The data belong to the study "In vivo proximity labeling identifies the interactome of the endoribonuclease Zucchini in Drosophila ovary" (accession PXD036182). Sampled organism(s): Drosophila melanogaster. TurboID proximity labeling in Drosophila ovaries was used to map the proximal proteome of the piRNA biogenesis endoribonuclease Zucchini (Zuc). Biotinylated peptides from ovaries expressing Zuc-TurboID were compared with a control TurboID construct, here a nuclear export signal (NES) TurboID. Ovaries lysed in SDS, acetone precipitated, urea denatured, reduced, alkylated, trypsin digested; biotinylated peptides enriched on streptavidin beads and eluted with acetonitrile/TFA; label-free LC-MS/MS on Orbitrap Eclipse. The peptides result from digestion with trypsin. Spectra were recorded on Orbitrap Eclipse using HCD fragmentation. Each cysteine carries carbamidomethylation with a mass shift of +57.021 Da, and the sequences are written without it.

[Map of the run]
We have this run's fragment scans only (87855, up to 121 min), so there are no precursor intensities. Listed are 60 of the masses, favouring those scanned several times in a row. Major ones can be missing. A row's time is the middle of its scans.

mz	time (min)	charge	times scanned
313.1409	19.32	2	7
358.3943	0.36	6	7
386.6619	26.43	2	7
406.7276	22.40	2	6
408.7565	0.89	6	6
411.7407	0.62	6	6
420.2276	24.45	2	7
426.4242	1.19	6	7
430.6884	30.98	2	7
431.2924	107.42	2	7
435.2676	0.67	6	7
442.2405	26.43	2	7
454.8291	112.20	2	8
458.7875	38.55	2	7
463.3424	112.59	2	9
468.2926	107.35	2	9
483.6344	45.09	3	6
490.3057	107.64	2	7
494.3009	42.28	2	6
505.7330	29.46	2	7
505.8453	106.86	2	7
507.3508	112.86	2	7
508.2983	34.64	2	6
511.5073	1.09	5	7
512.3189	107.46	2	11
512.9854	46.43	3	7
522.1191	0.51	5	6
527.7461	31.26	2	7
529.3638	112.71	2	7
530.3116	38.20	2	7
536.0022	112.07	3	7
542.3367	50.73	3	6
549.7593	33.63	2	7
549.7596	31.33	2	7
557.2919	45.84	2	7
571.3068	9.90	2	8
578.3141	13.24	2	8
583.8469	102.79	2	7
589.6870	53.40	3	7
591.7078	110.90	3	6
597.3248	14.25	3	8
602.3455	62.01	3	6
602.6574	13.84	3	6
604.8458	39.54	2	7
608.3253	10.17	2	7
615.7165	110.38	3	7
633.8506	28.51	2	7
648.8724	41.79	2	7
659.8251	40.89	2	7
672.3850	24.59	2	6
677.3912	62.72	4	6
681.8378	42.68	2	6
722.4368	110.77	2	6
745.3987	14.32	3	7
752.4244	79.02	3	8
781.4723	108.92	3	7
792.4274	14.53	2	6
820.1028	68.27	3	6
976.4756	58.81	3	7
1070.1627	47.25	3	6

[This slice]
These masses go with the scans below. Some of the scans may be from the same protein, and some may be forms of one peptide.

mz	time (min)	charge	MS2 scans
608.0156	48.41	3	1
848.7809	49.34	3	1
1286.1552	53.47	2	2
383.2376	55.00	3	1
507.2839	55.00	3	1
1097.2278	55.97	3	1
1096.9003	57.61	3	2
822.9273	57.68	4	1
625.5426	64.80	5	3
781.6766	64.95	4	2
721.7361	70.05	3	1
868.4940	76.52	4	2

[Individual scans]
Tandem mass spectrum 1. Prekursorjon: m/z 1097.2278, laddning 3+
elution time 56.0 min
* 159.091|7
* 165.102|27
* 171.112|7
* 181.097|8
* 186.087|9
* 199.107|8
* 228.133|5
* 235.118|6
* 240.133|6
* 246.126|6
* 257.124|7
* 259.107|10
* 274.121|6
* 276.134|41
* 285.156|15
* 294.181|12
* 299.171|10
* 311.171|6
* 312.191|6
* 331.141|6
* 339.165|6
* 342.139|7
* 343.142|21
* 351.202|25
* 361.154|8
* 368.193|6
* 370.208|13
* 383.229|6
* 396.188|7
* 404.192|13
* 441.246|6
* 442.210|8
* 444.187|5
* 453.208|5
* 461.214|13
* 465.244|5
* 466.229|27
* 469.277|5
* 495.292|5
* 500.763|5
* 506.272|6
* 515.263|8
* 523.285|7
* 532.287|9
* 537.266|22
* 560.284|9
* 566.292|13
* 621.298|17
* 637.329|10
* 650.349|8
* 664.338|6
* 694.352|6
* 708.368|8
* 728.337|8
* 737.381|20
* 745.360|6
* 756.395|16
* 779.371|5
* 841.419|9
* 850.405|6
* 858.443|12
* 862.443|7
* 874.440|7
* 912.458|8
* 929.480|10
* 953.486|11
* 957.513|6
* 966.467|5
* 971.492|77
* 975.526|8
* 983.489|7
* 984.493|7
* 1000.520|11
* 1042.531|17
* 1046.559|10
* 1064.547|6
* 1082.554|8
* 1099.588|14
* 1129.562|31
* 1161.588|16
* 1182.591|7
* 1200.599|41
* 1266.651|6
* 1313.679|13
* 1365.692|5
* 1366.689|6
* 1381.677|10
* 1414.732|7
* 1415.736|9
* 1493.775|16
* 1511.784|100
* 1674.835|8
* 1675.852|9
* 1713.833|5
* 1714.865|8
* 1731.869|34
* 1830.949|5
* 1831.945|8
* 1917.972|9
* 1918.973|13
Assigned peaks:
171.112 → int. VA
181.097 → int. PT-H2O
186.087 → int. QG
199.107 → int. PT
228.133 → int. NL
235.118 → int. PH
246.126 → int. CL-CO
257.124 → int. QQ
259.107 → b2-NH3
274.121 → int. CL
276.134 → b2
285.156 → int. QGV
294.181 → y2
299.171 → int. ANL
312.191 → int. PTI
331.141 → int. AVC
343.142 → int. CLS-H2O
351.202 → y3
361.154 → int. CLS
370.208 → int. ANLA
383.229 → int. PTIA
404.192 → b3
444.187 → b4-NH3
461.214 → b4
466.229 → y4
506.272 → int. PHSIA
532.287 → a5
537.266 → y5
560.284 → b5
621.298 → int. PHSIAN[+0.9840]
650.349 → y6
728.337 → b7-NH3
737.381 → y7
745.360 → b7
756.395 → y15^2
841.419 → b8-NH3
858.443 → b8
874.440 → y8
912.458 → b9-NH3
929.480 → b9
953.486 → y9-H2O
971.492 → y9
983.489 → b10-NH3
984.493 → b10-NH3 M+1
1000.520 → b10
1042.531 → y10
1082.554 → b11-NH3
1099.588 → b11
1129.562 → y11
1182.591 → y12-H2O
1200.599 → y12
1313.679 → y13
1365.692 → y27^2
1414.732 → y14
1415.736 → y14 M+1
1493.775 → y15-H2O
1511.784 → y15
1674.835 → y16
1675.852 → y16 M+1
1731.869 → y17
1830.949 → y18
1831.945 → y18 M+1
1917.972 → y19
1918.973 → y19 M+1
Rank 1: FQQGVANLAAVCLSVGYPTIASAPHSIAN[+0.9840]GFK (near certain)

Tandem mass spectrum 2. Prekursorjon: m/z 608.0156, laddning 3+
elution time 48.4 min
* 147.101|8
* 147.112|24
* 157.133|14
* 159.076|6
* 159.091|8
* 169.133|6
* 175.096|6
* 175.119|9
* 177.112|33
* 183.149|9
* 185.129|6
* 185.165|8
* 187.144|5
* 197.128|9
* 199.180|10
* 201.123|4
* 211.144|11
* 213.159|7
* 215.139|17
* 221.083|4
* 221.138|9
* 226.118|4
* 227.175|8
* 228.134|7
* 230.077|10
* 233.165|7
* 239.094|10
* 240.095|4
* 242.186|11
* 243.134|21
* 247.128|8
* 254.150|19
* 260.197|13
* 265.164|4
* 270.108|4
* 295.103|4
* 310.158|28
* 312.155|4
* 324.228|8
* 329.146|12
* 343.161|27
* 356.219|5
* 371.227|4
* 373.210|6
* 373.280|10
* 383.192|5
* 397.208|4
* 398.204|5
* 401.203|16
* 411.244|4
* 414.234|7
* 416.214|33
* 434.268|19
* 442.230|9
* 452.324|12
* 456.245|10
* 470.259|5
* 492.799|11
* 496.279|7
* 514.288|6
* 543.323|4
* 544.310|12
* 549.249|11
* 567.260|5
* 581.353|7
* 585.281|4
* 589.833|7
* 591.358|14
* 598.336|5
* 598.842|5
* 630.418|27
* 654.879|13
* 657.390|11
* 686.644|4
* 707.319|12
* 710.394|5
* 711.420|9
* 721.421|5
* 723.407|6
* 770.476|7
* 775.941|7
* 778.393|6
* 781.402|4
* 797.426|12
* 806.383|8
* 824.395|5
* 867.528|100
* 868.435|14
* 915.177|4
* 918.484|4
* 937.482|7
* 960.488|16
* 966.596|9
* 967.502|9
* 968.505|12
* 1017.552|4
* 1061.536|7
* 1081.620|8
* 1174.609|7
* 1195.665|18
Assigned peaks:
147.112 → y1
159.076 → b2
254.150 → b3-H2O
270.108 → int. PGD
312.155 → int. DVP
324.228 → int. PIL
329.146 → int. NDV
343.161 → int. IND
356.219 → int. IEI
373.210 → a4
383.192 → b4-H2O
398.204 → y4-H2O
401.203 → b4
416.214 → y4
434.268 → y8^2
442.230 → int. INDV
452.324 → int. PILK
456.245 → int. IIND
470.259 → int. EIIN
496.279 → b5-H2O
514.288 → b5
544.310 → y5
598.336 → y11^2
598.842 → y11^2 M+1
654.879 → y12^2
657.390 → y6
711.420 → y13^2
723.407 → b7-H2O
770.476 → y7
775.941 → y14^2
867.528 → y8
966.596 → y9
1081.620 → y10
1195.665 → y11
Rank 1: GTIEIINDVPILKPGDK (near certain)

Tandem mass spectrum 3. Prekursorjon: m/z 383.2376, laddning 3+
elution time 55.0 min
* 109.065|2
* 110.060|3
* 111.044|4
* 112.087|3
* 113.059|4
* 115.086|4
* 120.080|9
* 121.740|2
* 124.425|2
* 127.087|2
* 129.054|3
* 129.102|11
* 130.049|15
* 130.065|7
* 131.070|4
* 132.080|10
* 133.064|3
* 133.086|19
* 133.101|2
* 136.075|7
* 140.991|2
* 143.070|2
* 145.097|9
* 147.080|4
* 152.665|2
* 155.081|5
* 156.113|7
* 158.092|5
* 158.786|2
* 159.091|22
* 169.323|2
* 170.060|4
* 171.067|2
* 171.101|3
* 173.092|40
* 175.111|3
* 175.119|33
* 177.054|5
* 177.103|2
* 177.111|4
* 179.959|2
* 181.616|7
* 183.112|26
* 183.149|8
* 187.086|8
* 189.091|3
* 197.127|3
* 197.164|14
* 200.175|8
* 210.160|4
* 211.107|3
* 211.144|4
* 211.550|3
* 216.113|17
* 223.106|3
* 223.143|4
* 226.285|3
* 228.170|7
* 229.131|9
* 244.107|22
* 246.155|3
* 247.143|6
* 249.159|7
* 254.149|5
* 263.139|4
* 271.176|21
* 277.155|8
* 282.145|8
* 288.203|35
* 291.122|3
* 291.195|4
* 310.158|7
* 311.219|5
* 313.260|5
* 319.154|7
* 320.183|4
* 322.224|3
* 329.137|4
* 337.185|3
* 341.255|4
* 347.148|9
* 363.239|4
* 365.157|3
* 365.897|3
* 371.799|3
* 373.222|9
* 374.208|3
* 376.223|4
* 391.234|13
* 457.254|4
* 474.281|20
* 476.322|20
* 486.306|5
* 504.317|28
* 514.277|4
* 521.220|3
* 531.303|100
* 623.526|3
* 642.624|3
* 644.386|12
Assigned peaks:
112.087 → immonium R-NH3
136.075 → immonium Y
158.092 → y1-NH3
159.091 → immonium W
175.119 → y1
200.175 → a2
210.160 → b2-H2O
211.144 → b2-NH3
216.113 → int. GW-CO
228.170 → b2
229.131 → y3-NH3^2
244.107 → int. GW
249.159 → int. YL-CO
263.139 → int. VY
271.176 → y2-NH3
277.155 → int. YL
288.203 → y2
363.239 → a3
373.222 → b3-H2O
374.208 → b3-NH3
376.223 → int. VYL
391.234 → b3
457.254 → y3-NH3
474.281 → y3
476.322 → a4
486.306 → b4-H2O
504.317 → b4
514.277 → y4-NH3
531.303 → y4
644.386 → y5
Rank 1: KVYLLGWLR (near certain)

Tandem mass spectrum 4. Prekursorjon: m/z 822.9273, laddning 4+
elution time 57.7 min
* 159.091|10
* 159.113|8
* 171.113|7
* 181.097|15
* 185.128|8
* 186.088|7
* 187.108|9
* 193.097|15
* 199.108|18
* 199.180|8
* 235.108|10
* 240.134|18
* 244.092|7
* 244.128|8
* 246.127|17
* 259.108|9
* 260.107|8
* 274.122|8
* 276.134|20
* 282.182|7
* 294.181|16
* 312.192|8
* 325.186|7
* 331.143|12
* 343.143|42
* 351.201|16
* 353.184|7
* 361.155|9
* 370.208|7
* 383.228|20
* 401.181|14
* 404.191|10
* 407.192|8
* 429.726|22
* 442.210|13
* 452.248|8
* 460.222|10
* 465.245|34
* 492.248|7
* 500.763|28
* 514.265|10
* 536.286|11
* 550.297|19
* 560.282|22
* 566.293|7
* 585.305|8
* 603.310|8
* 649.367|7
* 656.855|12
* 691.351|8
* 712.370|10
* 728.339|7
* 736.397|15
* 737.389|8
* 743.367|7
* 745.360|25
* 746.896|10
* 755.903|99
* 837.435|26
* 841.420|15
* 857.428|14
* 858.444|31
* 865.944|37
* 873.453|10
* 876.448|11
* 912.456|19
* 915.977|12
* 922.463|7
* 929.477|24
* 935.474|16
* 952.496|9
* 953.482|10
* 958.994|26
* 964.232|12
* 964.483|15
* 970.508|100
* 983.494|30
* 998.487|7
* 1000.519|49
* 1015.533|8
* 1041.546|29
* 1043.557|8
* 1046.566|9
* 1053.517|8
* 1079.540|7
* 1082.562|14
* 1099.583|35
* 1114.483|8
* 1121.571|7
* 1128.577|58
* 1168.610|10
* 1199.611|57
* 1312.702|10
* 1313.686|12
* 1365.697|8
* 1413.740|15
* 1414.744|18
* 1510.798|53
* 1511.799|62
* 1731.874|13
Against scan 1, this peptide measures about 0.98 Da lighter. Shared peaks include scan 1's b5, b7, b8, b9, b10, b11, y2 and y3. Moved by the same mass: that scan's y4 to 465.245, y5 to 536.286, y6 to 649.367, y7 to 736.397, y8 to 873.453.
Assigned peaks:
159.113 → int. SV-CO
171.113 → int. VA
181.097 → int. PT-H2O
185.128 → int. LA
186.088 → int. QG
187.108 → int. SV
199.108 → int. PT
244.128 → int. SVG
246.127 → int. CL-CO
259.108 → b2-NH3
260.107 → int. VC
274.122 → int. CL
276.134 → b2
294.181 → y2
312.192 → int. PTI
325.186 → y6^2
331.143 → int. AVC
343.143 → int. CLS-H2O
351.201 → y3
361.155 → int. CLS
370.208 → int. ANLA
383.228 → int. PTIA
404.191 → b3
407.192 → int. SVGY
460.222 → int. VCLS
465.245 → y4
536.286 → y5
560.282 → b5
649.367 → y6
656.855 → y13^2
728.339 → b7-NH3
736.397 → y7
745.360 → b7
746.896 → y15-H2O^2
755.903 → y15^2
837.435 → y16^2
841.420 → b8-NH3
857.428 → y17-NH3^2
858.444 → b8
865.944 → y17^2
873.453 → y8
912.456 → b9-NH3
929.477 → b9
952.496 → y9-H2O
953.482 → y9-NH3
958.994 → y19^2
970.508 → y9
983.494 → b10-NH3
1000.519 → b10
1015.533 → y20^2
1041.546 → y10
1082.562 → b11-NH3
1099.583 → b11
1128.577 → y11
1199.611 → y12
1312.702 → y13
1413.740 → y14
1414.744 → y28^2
1510.798 → y15
1511.799 → y15 M+1
Rank 1: FQQGVANLAAVCLSVGYPTIASAPHSIANGFK (near certain)

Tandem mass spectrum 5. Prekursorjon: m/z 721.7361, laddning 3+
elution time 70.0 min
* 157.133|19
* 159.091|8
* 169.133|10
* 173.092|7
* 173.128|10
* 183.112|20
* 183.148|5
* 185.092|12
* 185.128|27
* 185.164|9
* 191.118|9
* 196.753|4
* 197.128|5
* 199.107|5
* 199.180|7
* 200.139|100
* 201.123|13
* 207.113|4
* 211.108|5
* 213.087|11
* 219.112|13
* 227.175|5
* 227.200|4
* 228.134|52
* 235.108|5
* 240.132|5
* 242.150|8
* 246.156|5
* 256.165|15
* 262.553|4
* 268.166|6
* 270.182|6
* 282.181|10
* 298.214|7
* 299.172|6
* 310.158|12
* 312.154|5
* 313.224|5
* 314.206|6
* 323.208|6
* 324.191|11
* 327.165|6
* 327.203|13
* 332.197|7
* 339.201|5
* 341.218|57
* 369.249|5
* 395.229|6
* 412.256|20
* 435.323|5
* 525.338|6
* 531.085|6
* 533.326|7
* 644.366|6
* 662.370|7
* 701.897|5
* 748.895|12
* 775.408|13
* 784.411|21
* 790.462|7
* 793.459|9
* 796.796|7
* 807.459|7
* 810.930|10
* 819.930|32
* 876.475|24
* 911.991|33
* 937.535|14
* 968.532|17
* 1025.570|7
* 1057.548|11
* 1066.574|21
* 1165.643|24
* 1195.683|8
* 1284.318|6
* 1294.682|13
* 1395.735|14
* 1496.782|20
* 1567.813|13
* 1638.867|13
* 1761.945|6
Assigned peaks:
157.133 → int. LA-CO
173.092 → int. AT
185.128 → int. LA
199.180 → int. LL-CO
200.139 → a2
211.108 → b2-NH3
227.175 → int. LL
228.134 → b2
256.165 → int. AIA
298.214 → int. LLA
313.224 → a3
323.208 → b3-H2O
324.191 → b3-NH3
327.203 → int. AIAA
341.218 → b3
369.249 → int. LAIA
395.229 → b4-NH3
412.256 → b4
525.338 → b5
533.326 → y5
644.366 → y6-H2O
662.370 → y6
748.895 → y13^2
775.408 → y14-H2O^2
784.411 → y14^2
790.462 → y7
810.930 → y15-H2O^2
819.930 → y15^2
876.475 → y16^2
911.991 → y17^2
937.535 → y8
968.532 → y18^2
1066.574 → y9
1165.643 → y10
1294.682 → y11
1395.735 → y12
1496.782 → y13
1567.813 → y14
1638.867 → y15
Rank 1: NLLAIAATTEVEFKEATTIK (near certain)

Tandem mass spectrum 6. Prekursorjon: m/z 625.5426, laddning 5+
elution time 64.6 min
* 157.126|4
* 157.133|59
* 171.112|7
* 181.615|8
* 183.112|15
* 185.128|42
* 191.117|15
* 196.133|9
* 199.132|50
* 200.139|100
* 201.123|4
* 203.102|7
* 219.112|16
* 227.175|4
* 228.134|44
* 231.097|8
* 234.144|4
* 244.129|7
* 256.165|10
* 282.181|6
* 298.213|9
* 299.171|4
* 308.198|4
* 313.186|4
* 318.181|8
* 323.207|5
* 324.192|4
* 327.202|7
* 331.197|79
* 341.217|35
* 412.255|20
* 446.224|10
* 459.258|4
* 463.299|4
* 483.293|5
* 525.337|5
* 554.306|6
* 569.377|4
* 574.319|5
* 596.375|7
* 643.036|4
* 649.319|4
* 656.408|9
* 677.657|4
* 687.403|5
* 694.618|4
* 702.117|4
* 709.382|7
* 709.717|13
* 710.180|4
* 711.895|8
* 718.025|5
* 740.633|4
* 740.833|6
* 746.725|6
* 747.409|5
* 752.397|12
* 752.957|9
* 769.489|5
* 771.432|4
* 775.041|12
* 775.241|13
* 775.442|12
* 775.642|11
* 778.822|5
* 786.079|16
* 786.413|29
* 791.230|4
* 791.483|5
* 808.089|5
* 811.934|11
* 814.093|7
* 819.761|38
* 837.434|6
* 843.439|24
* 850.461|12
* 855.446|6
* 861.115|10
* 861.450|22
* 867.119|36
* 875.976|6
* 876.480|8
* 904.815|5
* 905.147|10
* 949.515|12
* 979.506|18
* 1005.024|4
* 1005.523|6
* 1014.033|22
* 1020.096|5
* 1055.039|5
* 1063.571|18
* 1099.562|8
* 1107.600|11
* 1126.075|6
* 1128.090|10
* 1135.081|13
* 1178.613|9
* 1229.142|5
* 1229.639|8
Relative to scan 5, this peptide measures about 960.49 Da heavier. The peaks in common include that scan's b2, b3, b4 and b5. Shifted by that mass, divided by the ion's charge: scan 5's y13^2 to 1229.142 (y21^2 here).
Assigned peaks:
157.133 → int. LA-CO
185.128 → int. LA
200.139 → a2
203.102 → int. TT
227.175 → int. LL
228.134 → b2
231.097 → int. TE
234.144 → y2
244.129 → int. KD
256.165 → int. AIA
298.213 → int. LLA
313.186 → y3-H2O
323.207 → b3-H2O
324.192 → b3-NH3
327.202 → int. AIAA
331.197 → y3
341.217 → b3
412.255 → b4
446.224 → y4
525.337 → b5
554.306 → y9^2
574.319 → y5
596.375 → b6
687.403 → y6
709.382 → y18^3
709.717 → y18^3 M+1
711.895 → y12^2
747.409 → y13^2
752.397 → y19^3
786.079 → y20^3
786.413 → y20^3 M+1
811.934 → y14^2
819.761 → y21^3
843.439 → y22^3
850.461 → y7
867.119 → y23^3
875.976 → y15^2
876.480 → y15^2 M+1
904.815 → y24^3
905.147 → y24^3 M+1
949.515 → y16^2
979.506 → y8
1005.024 → y17-H2O^2
1005.523 → y17-NH3^2
1014.033 → y17^2
1063.571 → y18^2
1107.600 → y9
1128.090 → y19^2
1178.613 → y20^2
1229.142 → y21^2
1229.639 → y21^2 M+1
Rank 1: NLLAIAATTEVEFKEATTIKEYIKDPSK (near certain)

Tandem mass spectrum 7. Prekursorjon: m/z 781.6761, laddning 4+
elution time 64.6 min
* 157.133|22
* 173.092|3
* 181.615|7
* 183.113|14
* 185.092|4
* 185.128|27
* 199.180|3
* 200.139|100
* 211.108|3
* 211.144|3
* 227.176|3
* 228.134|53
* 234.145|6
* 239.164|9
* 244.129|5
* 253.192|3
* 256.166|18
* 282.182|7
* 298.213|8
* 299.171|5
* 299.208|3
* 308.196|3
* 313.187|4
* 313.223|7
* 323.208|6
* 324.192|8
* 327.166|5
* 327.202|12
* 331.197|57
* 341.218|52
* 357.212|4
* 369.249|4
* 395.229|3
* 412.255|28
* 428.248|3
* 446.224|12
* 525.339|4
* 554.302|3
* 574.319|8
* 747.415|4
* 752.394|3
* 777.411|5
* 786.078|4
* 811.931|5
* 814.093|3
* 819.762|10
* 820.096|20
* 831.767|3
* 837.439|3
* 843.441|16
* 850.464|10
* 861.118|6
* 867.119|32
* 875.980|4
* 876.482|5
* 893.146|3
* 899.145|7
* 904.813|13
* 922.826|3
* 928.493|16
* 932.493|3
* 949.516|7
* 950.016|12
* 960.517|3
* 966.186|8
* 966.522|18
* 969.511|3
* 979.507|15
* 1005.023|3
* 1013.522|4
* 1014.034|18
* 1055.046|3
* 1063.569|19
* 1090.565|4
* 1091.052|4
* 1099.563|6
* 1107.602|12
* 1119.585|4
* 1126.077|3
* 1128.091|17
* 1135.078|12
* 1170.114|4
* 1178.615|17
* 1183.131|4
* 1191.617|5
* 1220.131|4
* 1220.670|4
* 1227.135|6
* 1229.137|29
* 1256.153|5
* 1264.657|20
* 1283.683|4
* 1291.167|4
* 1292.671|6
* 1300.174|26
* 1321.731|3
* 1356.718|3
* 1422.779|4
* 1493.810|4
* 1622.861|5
The same neutral mass as scan 6, in a different charge state and at about the same time. The peaks in common include scan 6's y19^3, y20^2, y20^3, y21^2, y21^3, y22^3, y23^3 and y24^3.
Assigned peaks:
157.133 → int. LA-CO
173.092 → int. AT
185.092 → int. PS
185.128 → int. LA
199.180 → int. LL-CO
200.139 → a2
211.108 → b2-NH3
227.176 → int. LL
228.134 → b2
234.145 → y2
244.129 → int. KD
256.166 → int. AIA
298.213 → int. LLA
313.187 → y3-H2O
313.223 → a3
323.208 → b3-H2O
324.192 → b3-NH3
327.202 → int. AIAA
331.197 → y3
341.218 → b3
357.212 → int. IKD
369.249 → int. LAIA
395.229 → b4-NH3
412.255 → b4
446.224 → y4
525.339 → b5
554.302 → y9^2
574.319 → y5
747.415 → y13^2
752.394 → y19^3
777.411 → parent-NH3^4
786.078 → y20^3
811.931 → y14^2
819.762 → y21^3
820.096 → y21^3 M+1
843.441 → y22^3
850.464 → y7
867.119 → y23^3
875.980 → y15^2
876.482 → y15^2 M+1
904.813 → y24^3
928.493 → y25^3
949.516 → y16^2
950.016 → y16^2 M+1
966.186 → y26^3
966.522 → y26^3 M+1
979.507 → y8
1005.023 → y17-H2O^2
1014.034 → y17^2
1063.569 → y18^2
1090.565 → y9-NH3
1107.602 → y9
1119.585 → y19-NH3^2
1128.091 → y19^2
1178.615 → y20^2
1220.131 → y21-H2O^2
1229.137 → y21^2
1256.153 → y22-NH3^2
1264.657 → y22^2
1291.167 → y23-H2O^2
1300.174 → y23^2
1321.731 → y11
1356.718 → y24^2
1422.779 → y12
1493.810 → y13
1622.861 → y14
Rank 1: NLLAIAATTEVEFKEATTIKEYIKDPSK (near certain)

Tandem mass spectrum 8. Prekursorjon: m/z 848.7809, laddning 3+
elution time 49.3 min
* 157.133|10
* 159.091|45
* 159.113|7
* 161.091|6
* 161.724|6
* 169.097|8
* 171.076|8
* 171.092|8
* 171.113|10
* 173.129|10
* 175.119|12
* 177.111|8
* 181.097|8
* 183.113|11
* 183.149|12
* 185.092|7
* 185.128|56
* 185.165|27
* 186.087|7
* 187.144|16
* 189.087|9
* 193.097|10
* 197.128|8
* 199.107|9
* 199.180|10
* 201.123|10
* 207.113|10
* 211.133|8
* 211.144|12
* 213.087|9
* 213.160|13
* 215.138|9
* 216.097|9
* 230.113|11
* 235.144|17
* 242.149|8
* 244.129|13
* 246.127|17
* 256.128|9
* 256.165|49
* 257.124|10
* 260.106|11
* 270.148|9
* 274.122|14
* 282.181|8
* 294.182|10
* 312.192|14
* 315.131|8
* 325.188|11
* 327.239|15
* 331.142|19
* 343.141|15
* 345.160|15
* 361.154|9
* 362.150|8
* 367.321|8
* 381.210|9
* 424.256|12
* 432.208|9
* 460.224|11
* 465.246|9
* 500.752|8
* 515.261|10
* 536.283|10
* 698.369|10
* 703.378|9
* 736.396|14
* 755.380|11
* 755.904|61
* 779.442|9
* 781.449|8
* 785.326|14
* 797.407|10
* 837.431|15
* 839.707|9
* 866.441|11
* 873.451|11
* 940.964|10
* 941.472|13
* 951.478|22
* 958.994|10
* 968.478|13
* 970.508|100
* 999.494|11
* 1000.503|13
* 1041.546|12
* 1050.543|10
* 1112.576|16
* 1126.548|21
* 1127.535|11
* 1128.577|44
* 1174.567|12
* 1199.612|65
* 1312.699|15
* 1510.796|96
Compared with scan 4, this peptide measures about 744.36 Da lighter. Shared peaks include scan 4's y10, y11, y12, y13, y15, y15^2, y16^2 and y19^2. Shifted by that mass: that scan's b10 to 256.165 (b3 here).
Assigned peaks:
157.133 → a2
169.097 → int. AP
171.113 → int. AV
173.129 → int. LS-CO
181.097 → int. PT-H2O
183.113 → int. LS-H2O
185.128 → b2
186.087 → int. AN
187.144 → int. TI-CO
197.128 → int. TI-H2O
199.107 → int. PT
201.123 → int. LS
215.138 → int. TI
230.113 → int. ASA
242.149 → int. AAV
244.129 → int. SVG
246.127 → int. CL-CO
256.128 → int. SAP
256.165 → b3
260.106 → int. VC
274.122 → int. CL
294.182 → y2
312.192 → int. PTI
325.188 → y6^2
331.142 → int. AVC
343.141 → int. CLS-H2O
361.154 → int. CLS
460.224 → int. VCLS
465.246 → y4
515.261 → b5
536.283 → y5
698.369 → y14-H2O^2
736.396 → y7
755.904 → y15^2
837.431 → y16^2
873.451 → y8
958.994 → y19^2
970.508 → y9
1041.546 → y10
1128.577 → y11
1199.612 → y12
1312.699 → y13
1510.796 → y15
Rank 1: LAAVCLSVGYPTIASAPHSIANGFK (near certain)

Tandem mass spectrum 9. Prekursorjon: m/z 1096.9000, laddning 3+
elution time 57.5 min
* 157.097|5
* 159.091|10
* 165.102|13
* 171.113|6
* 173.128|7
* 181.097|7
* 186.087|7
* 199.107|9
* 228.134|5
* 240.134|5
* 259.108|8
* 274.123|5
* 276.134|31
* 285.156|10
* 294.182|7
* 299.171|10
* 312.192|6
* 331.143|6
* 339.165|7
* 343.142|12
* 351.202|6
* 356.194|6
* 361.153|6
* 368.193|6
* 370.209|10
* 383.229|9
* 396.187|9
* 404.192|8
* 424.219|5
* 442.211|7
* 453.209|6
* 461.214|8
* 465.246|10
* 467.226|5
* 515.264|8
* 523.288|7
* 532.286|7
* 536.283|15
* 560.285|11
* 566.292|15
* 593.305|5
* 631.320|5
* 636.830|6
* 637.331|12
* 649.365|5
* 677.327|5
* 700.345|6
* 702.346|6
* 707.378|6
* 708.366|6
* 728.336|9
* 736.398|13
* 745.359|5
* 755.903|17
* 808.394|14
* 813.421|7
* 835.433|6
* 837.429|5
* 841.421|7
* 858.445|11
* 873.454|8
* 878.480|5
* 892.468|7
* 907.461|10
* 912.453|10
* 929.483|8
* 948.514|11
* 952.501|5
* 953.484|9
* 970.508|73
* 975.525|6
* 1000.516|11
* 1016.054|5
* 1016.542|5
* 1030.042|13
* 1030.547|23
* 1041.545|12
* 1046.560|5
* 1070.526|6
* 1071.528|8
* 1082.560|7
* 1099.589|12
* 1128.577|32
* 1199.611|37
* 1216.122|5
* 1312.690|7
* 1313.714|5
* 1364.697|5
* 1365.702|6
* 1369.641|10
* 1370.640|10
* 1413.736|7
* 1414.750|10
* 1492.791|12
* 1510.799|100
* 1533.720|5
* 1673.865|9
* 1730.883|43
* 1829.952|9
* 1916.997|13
The same neutral mass as scan 4, in a different charge state and at about the same time. Recurring here: that scan's y11, y12, y13, y14, y15, y15^2, y16^2 and y28^2.
Assigned peaks:
157.097 → int. GV
171.113 → int. VA
181.097 → int. PT-H2O
186.087 → int. QG
199.107 → int. PT
228.134 → int. NL
259.108 → b2-NH3
274.123 → int. CL
276.134 → b2
285.156 → int. QGV
294.182 → y2
299.171 → int. ANL
312.192 → int. PTI
331.143 → int. AVC
343.142 → int. CLS-H2O
351.202 → y3
356.194 → int. QGVA
361.153 → int. CLS
370.209 → int. ANLA
383.229 → int. PTIA
404.192 → b3
461.214 → b4
465.246 → y4
532.286 → a5
536.283 → y5
560.285 → b5
631.320 → b6
649.365 → y6
707.378 → y14^2
728.336 → b7-NH3
736.398 → y7
745.359 → b7
755.903 → y15^2
837.429 → y16^2
841.421 → b8-NH3
858.445 → b8
873.454 → y8
912.453 → b9-NH3
929.483 → b9
952.501 → y9-H2O
953.484 → y9-NH3
970.508 → y9
1000.516 → b10
1041.545 → y10
1082.560 → b11-NH3
1099.589 → b11
1128.577 → y11
1199.611 → y12
1216.122 → y24^2
1312.690 → y13
1413.736 → y14
1414.750 → y28^2
1492.791 → y15-H2O
1510.799 → y15
1673.865 → y16
1730.883 → y17
1829.952 → y18
1916.997 → y19
Rank 1: FQQGVANLAAVCLSVGYPTIASAPHSIANGFK (near certain)

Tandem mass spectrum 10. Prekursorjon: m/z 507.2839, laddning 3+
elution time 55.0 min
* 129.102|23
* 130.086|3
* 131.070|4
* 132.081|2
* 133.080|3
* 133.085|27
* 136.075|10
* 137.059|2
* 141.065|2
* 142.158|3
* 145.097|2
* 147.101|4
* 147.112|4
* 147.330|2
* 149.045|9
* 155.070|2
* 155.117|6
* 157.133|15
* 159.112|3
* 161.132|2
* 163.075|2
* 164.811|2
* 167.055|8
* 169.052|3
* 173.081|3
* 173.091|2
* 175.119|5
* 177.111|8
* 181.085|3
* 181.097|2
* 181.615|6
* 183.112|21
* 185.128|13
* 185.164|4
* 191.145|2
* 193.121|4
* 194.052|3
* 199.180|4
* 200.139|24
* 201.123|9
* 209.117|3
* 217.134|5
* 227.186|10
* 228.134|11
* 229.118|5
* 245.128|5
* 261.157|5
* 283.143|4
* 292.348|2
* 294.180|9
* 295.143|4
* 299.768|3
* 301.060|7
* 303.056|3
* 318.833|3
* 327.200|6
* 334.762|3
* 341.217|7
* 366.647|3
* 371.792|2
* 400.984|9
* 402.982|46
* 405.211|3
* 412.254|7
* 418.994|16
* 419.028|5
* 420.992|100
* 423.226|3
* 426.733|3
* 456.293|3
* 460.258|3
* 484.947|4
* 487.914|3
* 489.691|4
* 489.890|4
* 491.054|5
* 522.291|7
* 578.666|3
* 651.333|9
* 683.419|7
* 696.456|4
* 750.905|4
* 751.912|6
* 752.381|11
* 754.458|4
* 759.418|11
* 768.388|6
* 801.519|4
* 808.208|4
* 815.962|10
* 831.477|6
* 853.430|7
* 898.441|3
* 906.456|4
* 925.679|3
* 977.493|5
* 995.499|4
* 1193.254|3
Relative to scan 5, this peptide measures about 643.36 Da lighter. Shared peaks include that scan's b2, b3 and b4. Shifted by that mass: that scan's y8 to 294.180 (y2 here), y9 to 423.226 (y3 here), y10 to 522.291 (y4 here), y11 to 651.333 (y5 here), y12 to 752.381 (y6 here).
Assigned peaks:
129.102 → y1-H2O
130.086 → y1-NH3
147.112 → y1
200.139 → a2
228.134 → b2
294.180 → y2
341.217 → b3
405.211 → y3-H2O
412.254 → b4
423.226 → y3
522.291 → y4
651.333 → y5
752.381 → y6
853.430 → y7
906.456 → y8-H2O
977.493 → y9-H2O
995.499 → y9
Rank 1: NLLAIAATTEVEFK (near certain)

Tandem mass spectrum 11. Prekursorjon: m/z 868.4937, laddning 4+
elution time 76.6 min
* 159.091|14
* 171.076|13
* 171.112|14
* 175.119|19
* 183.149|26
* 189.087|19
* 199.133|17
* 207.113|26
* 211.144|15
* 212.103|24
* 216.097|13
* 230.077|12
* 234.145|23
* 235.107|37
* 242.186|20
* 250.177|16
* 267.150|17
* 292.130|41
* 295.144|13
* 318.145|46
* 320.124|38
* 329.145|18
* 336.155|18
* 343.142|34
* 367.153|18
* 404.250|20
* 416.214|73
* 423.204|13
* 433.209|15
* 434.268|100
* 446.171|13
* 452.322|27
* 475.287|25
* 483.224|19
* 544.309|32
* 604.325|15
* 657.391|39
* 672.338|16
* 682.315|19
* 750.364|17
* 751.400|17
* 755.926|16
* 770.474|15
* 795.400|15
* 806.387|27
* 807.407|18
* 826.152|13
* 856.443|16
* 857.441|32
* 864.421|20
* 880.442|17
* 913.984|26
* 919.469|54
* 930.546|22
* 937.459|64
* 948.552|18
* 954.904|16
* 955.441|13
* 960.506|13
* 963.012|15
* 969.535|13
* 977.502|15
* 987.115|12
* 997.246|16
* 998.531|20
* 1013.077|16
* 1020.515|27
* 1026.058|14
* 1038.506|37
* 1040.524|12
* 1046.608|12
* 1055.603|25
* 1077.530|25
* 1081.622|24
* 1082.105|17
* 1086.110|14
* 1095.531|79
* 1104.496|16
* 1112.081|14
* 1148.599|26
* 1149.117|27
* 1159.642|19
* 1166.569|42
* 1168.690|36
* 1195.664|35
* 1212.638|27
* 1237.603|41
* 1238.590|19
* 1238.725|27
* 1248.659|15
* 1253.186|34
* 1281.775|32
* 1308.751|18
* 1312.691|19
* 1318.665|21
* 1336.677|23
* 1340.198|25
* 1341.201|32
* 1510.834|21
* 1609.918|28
Relative to scan 2, the neutral mass is about 1648.92 Da heavier. Shared peaks include that scan's y4, y5, y6, y7, y8^2, y10 and y11.
Assigned peaks:
171.076 → b2-H2O
189.087 → b2
318.145 → b3-H2O
329.145 → int. NDV
336.155 → b3
416.214 → y4
423.204 → int. FFQ
434.268 → y8^2
452.322 → int. PILK
475.287 → y9-NH3^2
483.224 → b4
544.309 → y5
657.391 → y6
682.315 → b6
770.474 → y7
795.400 → b7
826.152 → y23^3
864.421 → b8-H2O
930.546 → y26^3
977.502 → b9-H2O
1081.622 → y10
1082.105 → b20^2
1195.664 → y11
1238.725 → y23^2
1253.186 → b23^2
1308.751 → y12
Rank 1: TSFFQALSIPTKISKGTIEIINDVPILKPGDK (very likely)

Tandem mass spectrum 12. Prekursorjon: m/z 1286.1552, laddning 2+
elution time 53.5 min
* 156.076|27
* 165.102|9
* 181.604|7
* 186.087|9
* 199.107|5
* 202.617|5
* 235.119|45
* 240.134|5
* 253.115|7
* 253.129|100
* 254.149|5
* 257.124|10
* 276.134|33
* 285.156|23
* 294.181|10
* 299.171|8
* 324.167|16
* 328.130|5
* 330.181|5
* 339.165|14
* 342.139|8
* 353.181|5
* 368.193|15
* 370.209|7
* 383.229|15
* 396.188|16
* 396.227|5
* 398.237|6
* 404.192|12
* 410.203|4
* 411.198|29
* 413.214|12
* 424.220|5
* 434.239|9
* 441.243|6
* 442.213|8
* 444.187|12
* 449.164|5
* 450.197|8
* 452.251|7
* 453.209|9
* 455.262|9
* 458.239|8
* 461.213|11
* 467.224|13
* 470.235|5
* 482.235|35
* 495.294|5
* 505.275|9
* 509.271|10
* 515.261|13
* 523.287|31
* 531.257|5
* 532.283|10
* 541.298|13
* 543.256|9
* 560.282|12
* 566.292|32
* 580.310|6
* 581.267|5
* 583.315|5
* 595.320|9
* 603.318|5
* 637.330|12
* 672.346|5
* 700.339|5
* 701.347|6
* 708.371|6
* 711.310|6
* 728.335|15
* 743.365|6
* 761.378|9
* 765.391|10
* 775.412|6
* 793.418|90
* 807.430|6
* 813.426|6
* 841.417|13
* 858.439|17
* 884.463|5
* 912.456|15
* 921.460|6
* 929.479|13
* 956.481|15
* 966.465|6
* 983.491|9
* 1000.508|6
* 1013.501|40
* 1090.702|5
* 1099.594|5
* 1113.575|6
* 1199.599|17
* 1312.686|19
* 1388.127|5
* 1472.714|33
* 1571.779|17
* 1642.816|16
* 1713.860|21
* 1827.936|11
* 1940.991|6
Compared with scan 9, this peptide measures about 717.38 Da lighter. The peaks in common include that scan's b2, b3, b4, b5, b8, b9, b10 and b11. Shifted by that mass: that scan's y8 to 156.076 (y1 here), y9 to 253.129 (y2 here), y10 to 324.167 (y3 here), y11 to 411.198 (y4 here), y12 to 482.235 (y5 here).
Assigned peaks:
156.076 → y1
186.087 → int. QG
199.107 → int. PT
235.119 → y2-H2O
253.129 → y2
257.124 → int. QQ
276.134 → b2
285.156 → int. QGV
299.171 → int. ANL
324.167 → y3
370.209 → int. ANLA
383.229 → int. PTIA
398.237 → int. VANL
404.192 → b3
411.198 → y4
413.214 → int. QQGV
444.187 → b4-NH3
461.213 → b4
482.235 → y5
532.283 → a5
541.298 → int. PTIASA
543.256 → b5-NH3
560.282 → b5
595.320 → y6
728.335 → b7-NH3
775.412 → y8-H2O
793.418 → y8
841.417 → b8-NH3
858.439 → b8
912.456 → b9-NH3
929.479 → b9
956.481 → y9
983.491 → b10-NH3
1000.508 → b10
1013.501 → y10
1099.594 → b11
1199.599 → y12
1312.686 → y13
1472.714 → y14
1571.779 → y15
1642.816 → y16
1713.860 → y17
1940.991 → y19
Rank 1: FQQGVANLAAVCLSVGYPTIASAPH (near certain)

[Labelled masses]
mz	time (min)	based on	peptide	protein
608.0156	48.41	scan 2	GTIEIINDVPILKPGDK	RpLP0
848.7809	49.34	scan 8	LAAVCLSVGYPTIASAPHSIANGFK	RpLP0
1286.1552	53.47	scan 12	FQQGVANLAAVCLSVGYPTIASAPH	RpLP0
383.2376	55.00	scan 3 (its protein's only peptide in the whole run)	KVYLLGWLR	Rbf (rests on one peptide)
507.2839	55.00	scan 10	NLLAIAATTEVEFK	RpLP0
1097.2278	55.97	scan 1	FQQGVANLAAVCLSVGYPTIASAPHSIAN[+0.9840]GFK	RpLP0
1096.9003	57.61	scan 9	FQQGVANLAAVCLSVGYPTIASAPHSIANGFK	RpLP0
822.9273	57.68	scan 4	FQQGVANLAAVCLSVGYPTIASAPHSIANGFK	RpLP0
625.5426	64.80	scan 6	NLLAIAATTEVEFKEATTIKEYIKDPSK	RpLP0
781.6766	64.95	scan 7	NLLAIAATTEVEFKEATTIKEYIKDPSK	RpLP0
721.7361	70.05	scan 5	NLLAIAATTEVEFKEATTIK	RpLP0
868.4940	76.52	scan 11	TSFFQALSIPTKISKGTIEIINDVPILKPGDK	RpLP0

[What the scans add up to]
- Scans 1, 2, 4, 5, 6, 7, 8, 9, 10, 11 and 12: 8 peptides of Large ribosomal subunit protein uL10 (RpLP0, P19889). These scans cover residues 135-166 and 215-274 of its 317 residues.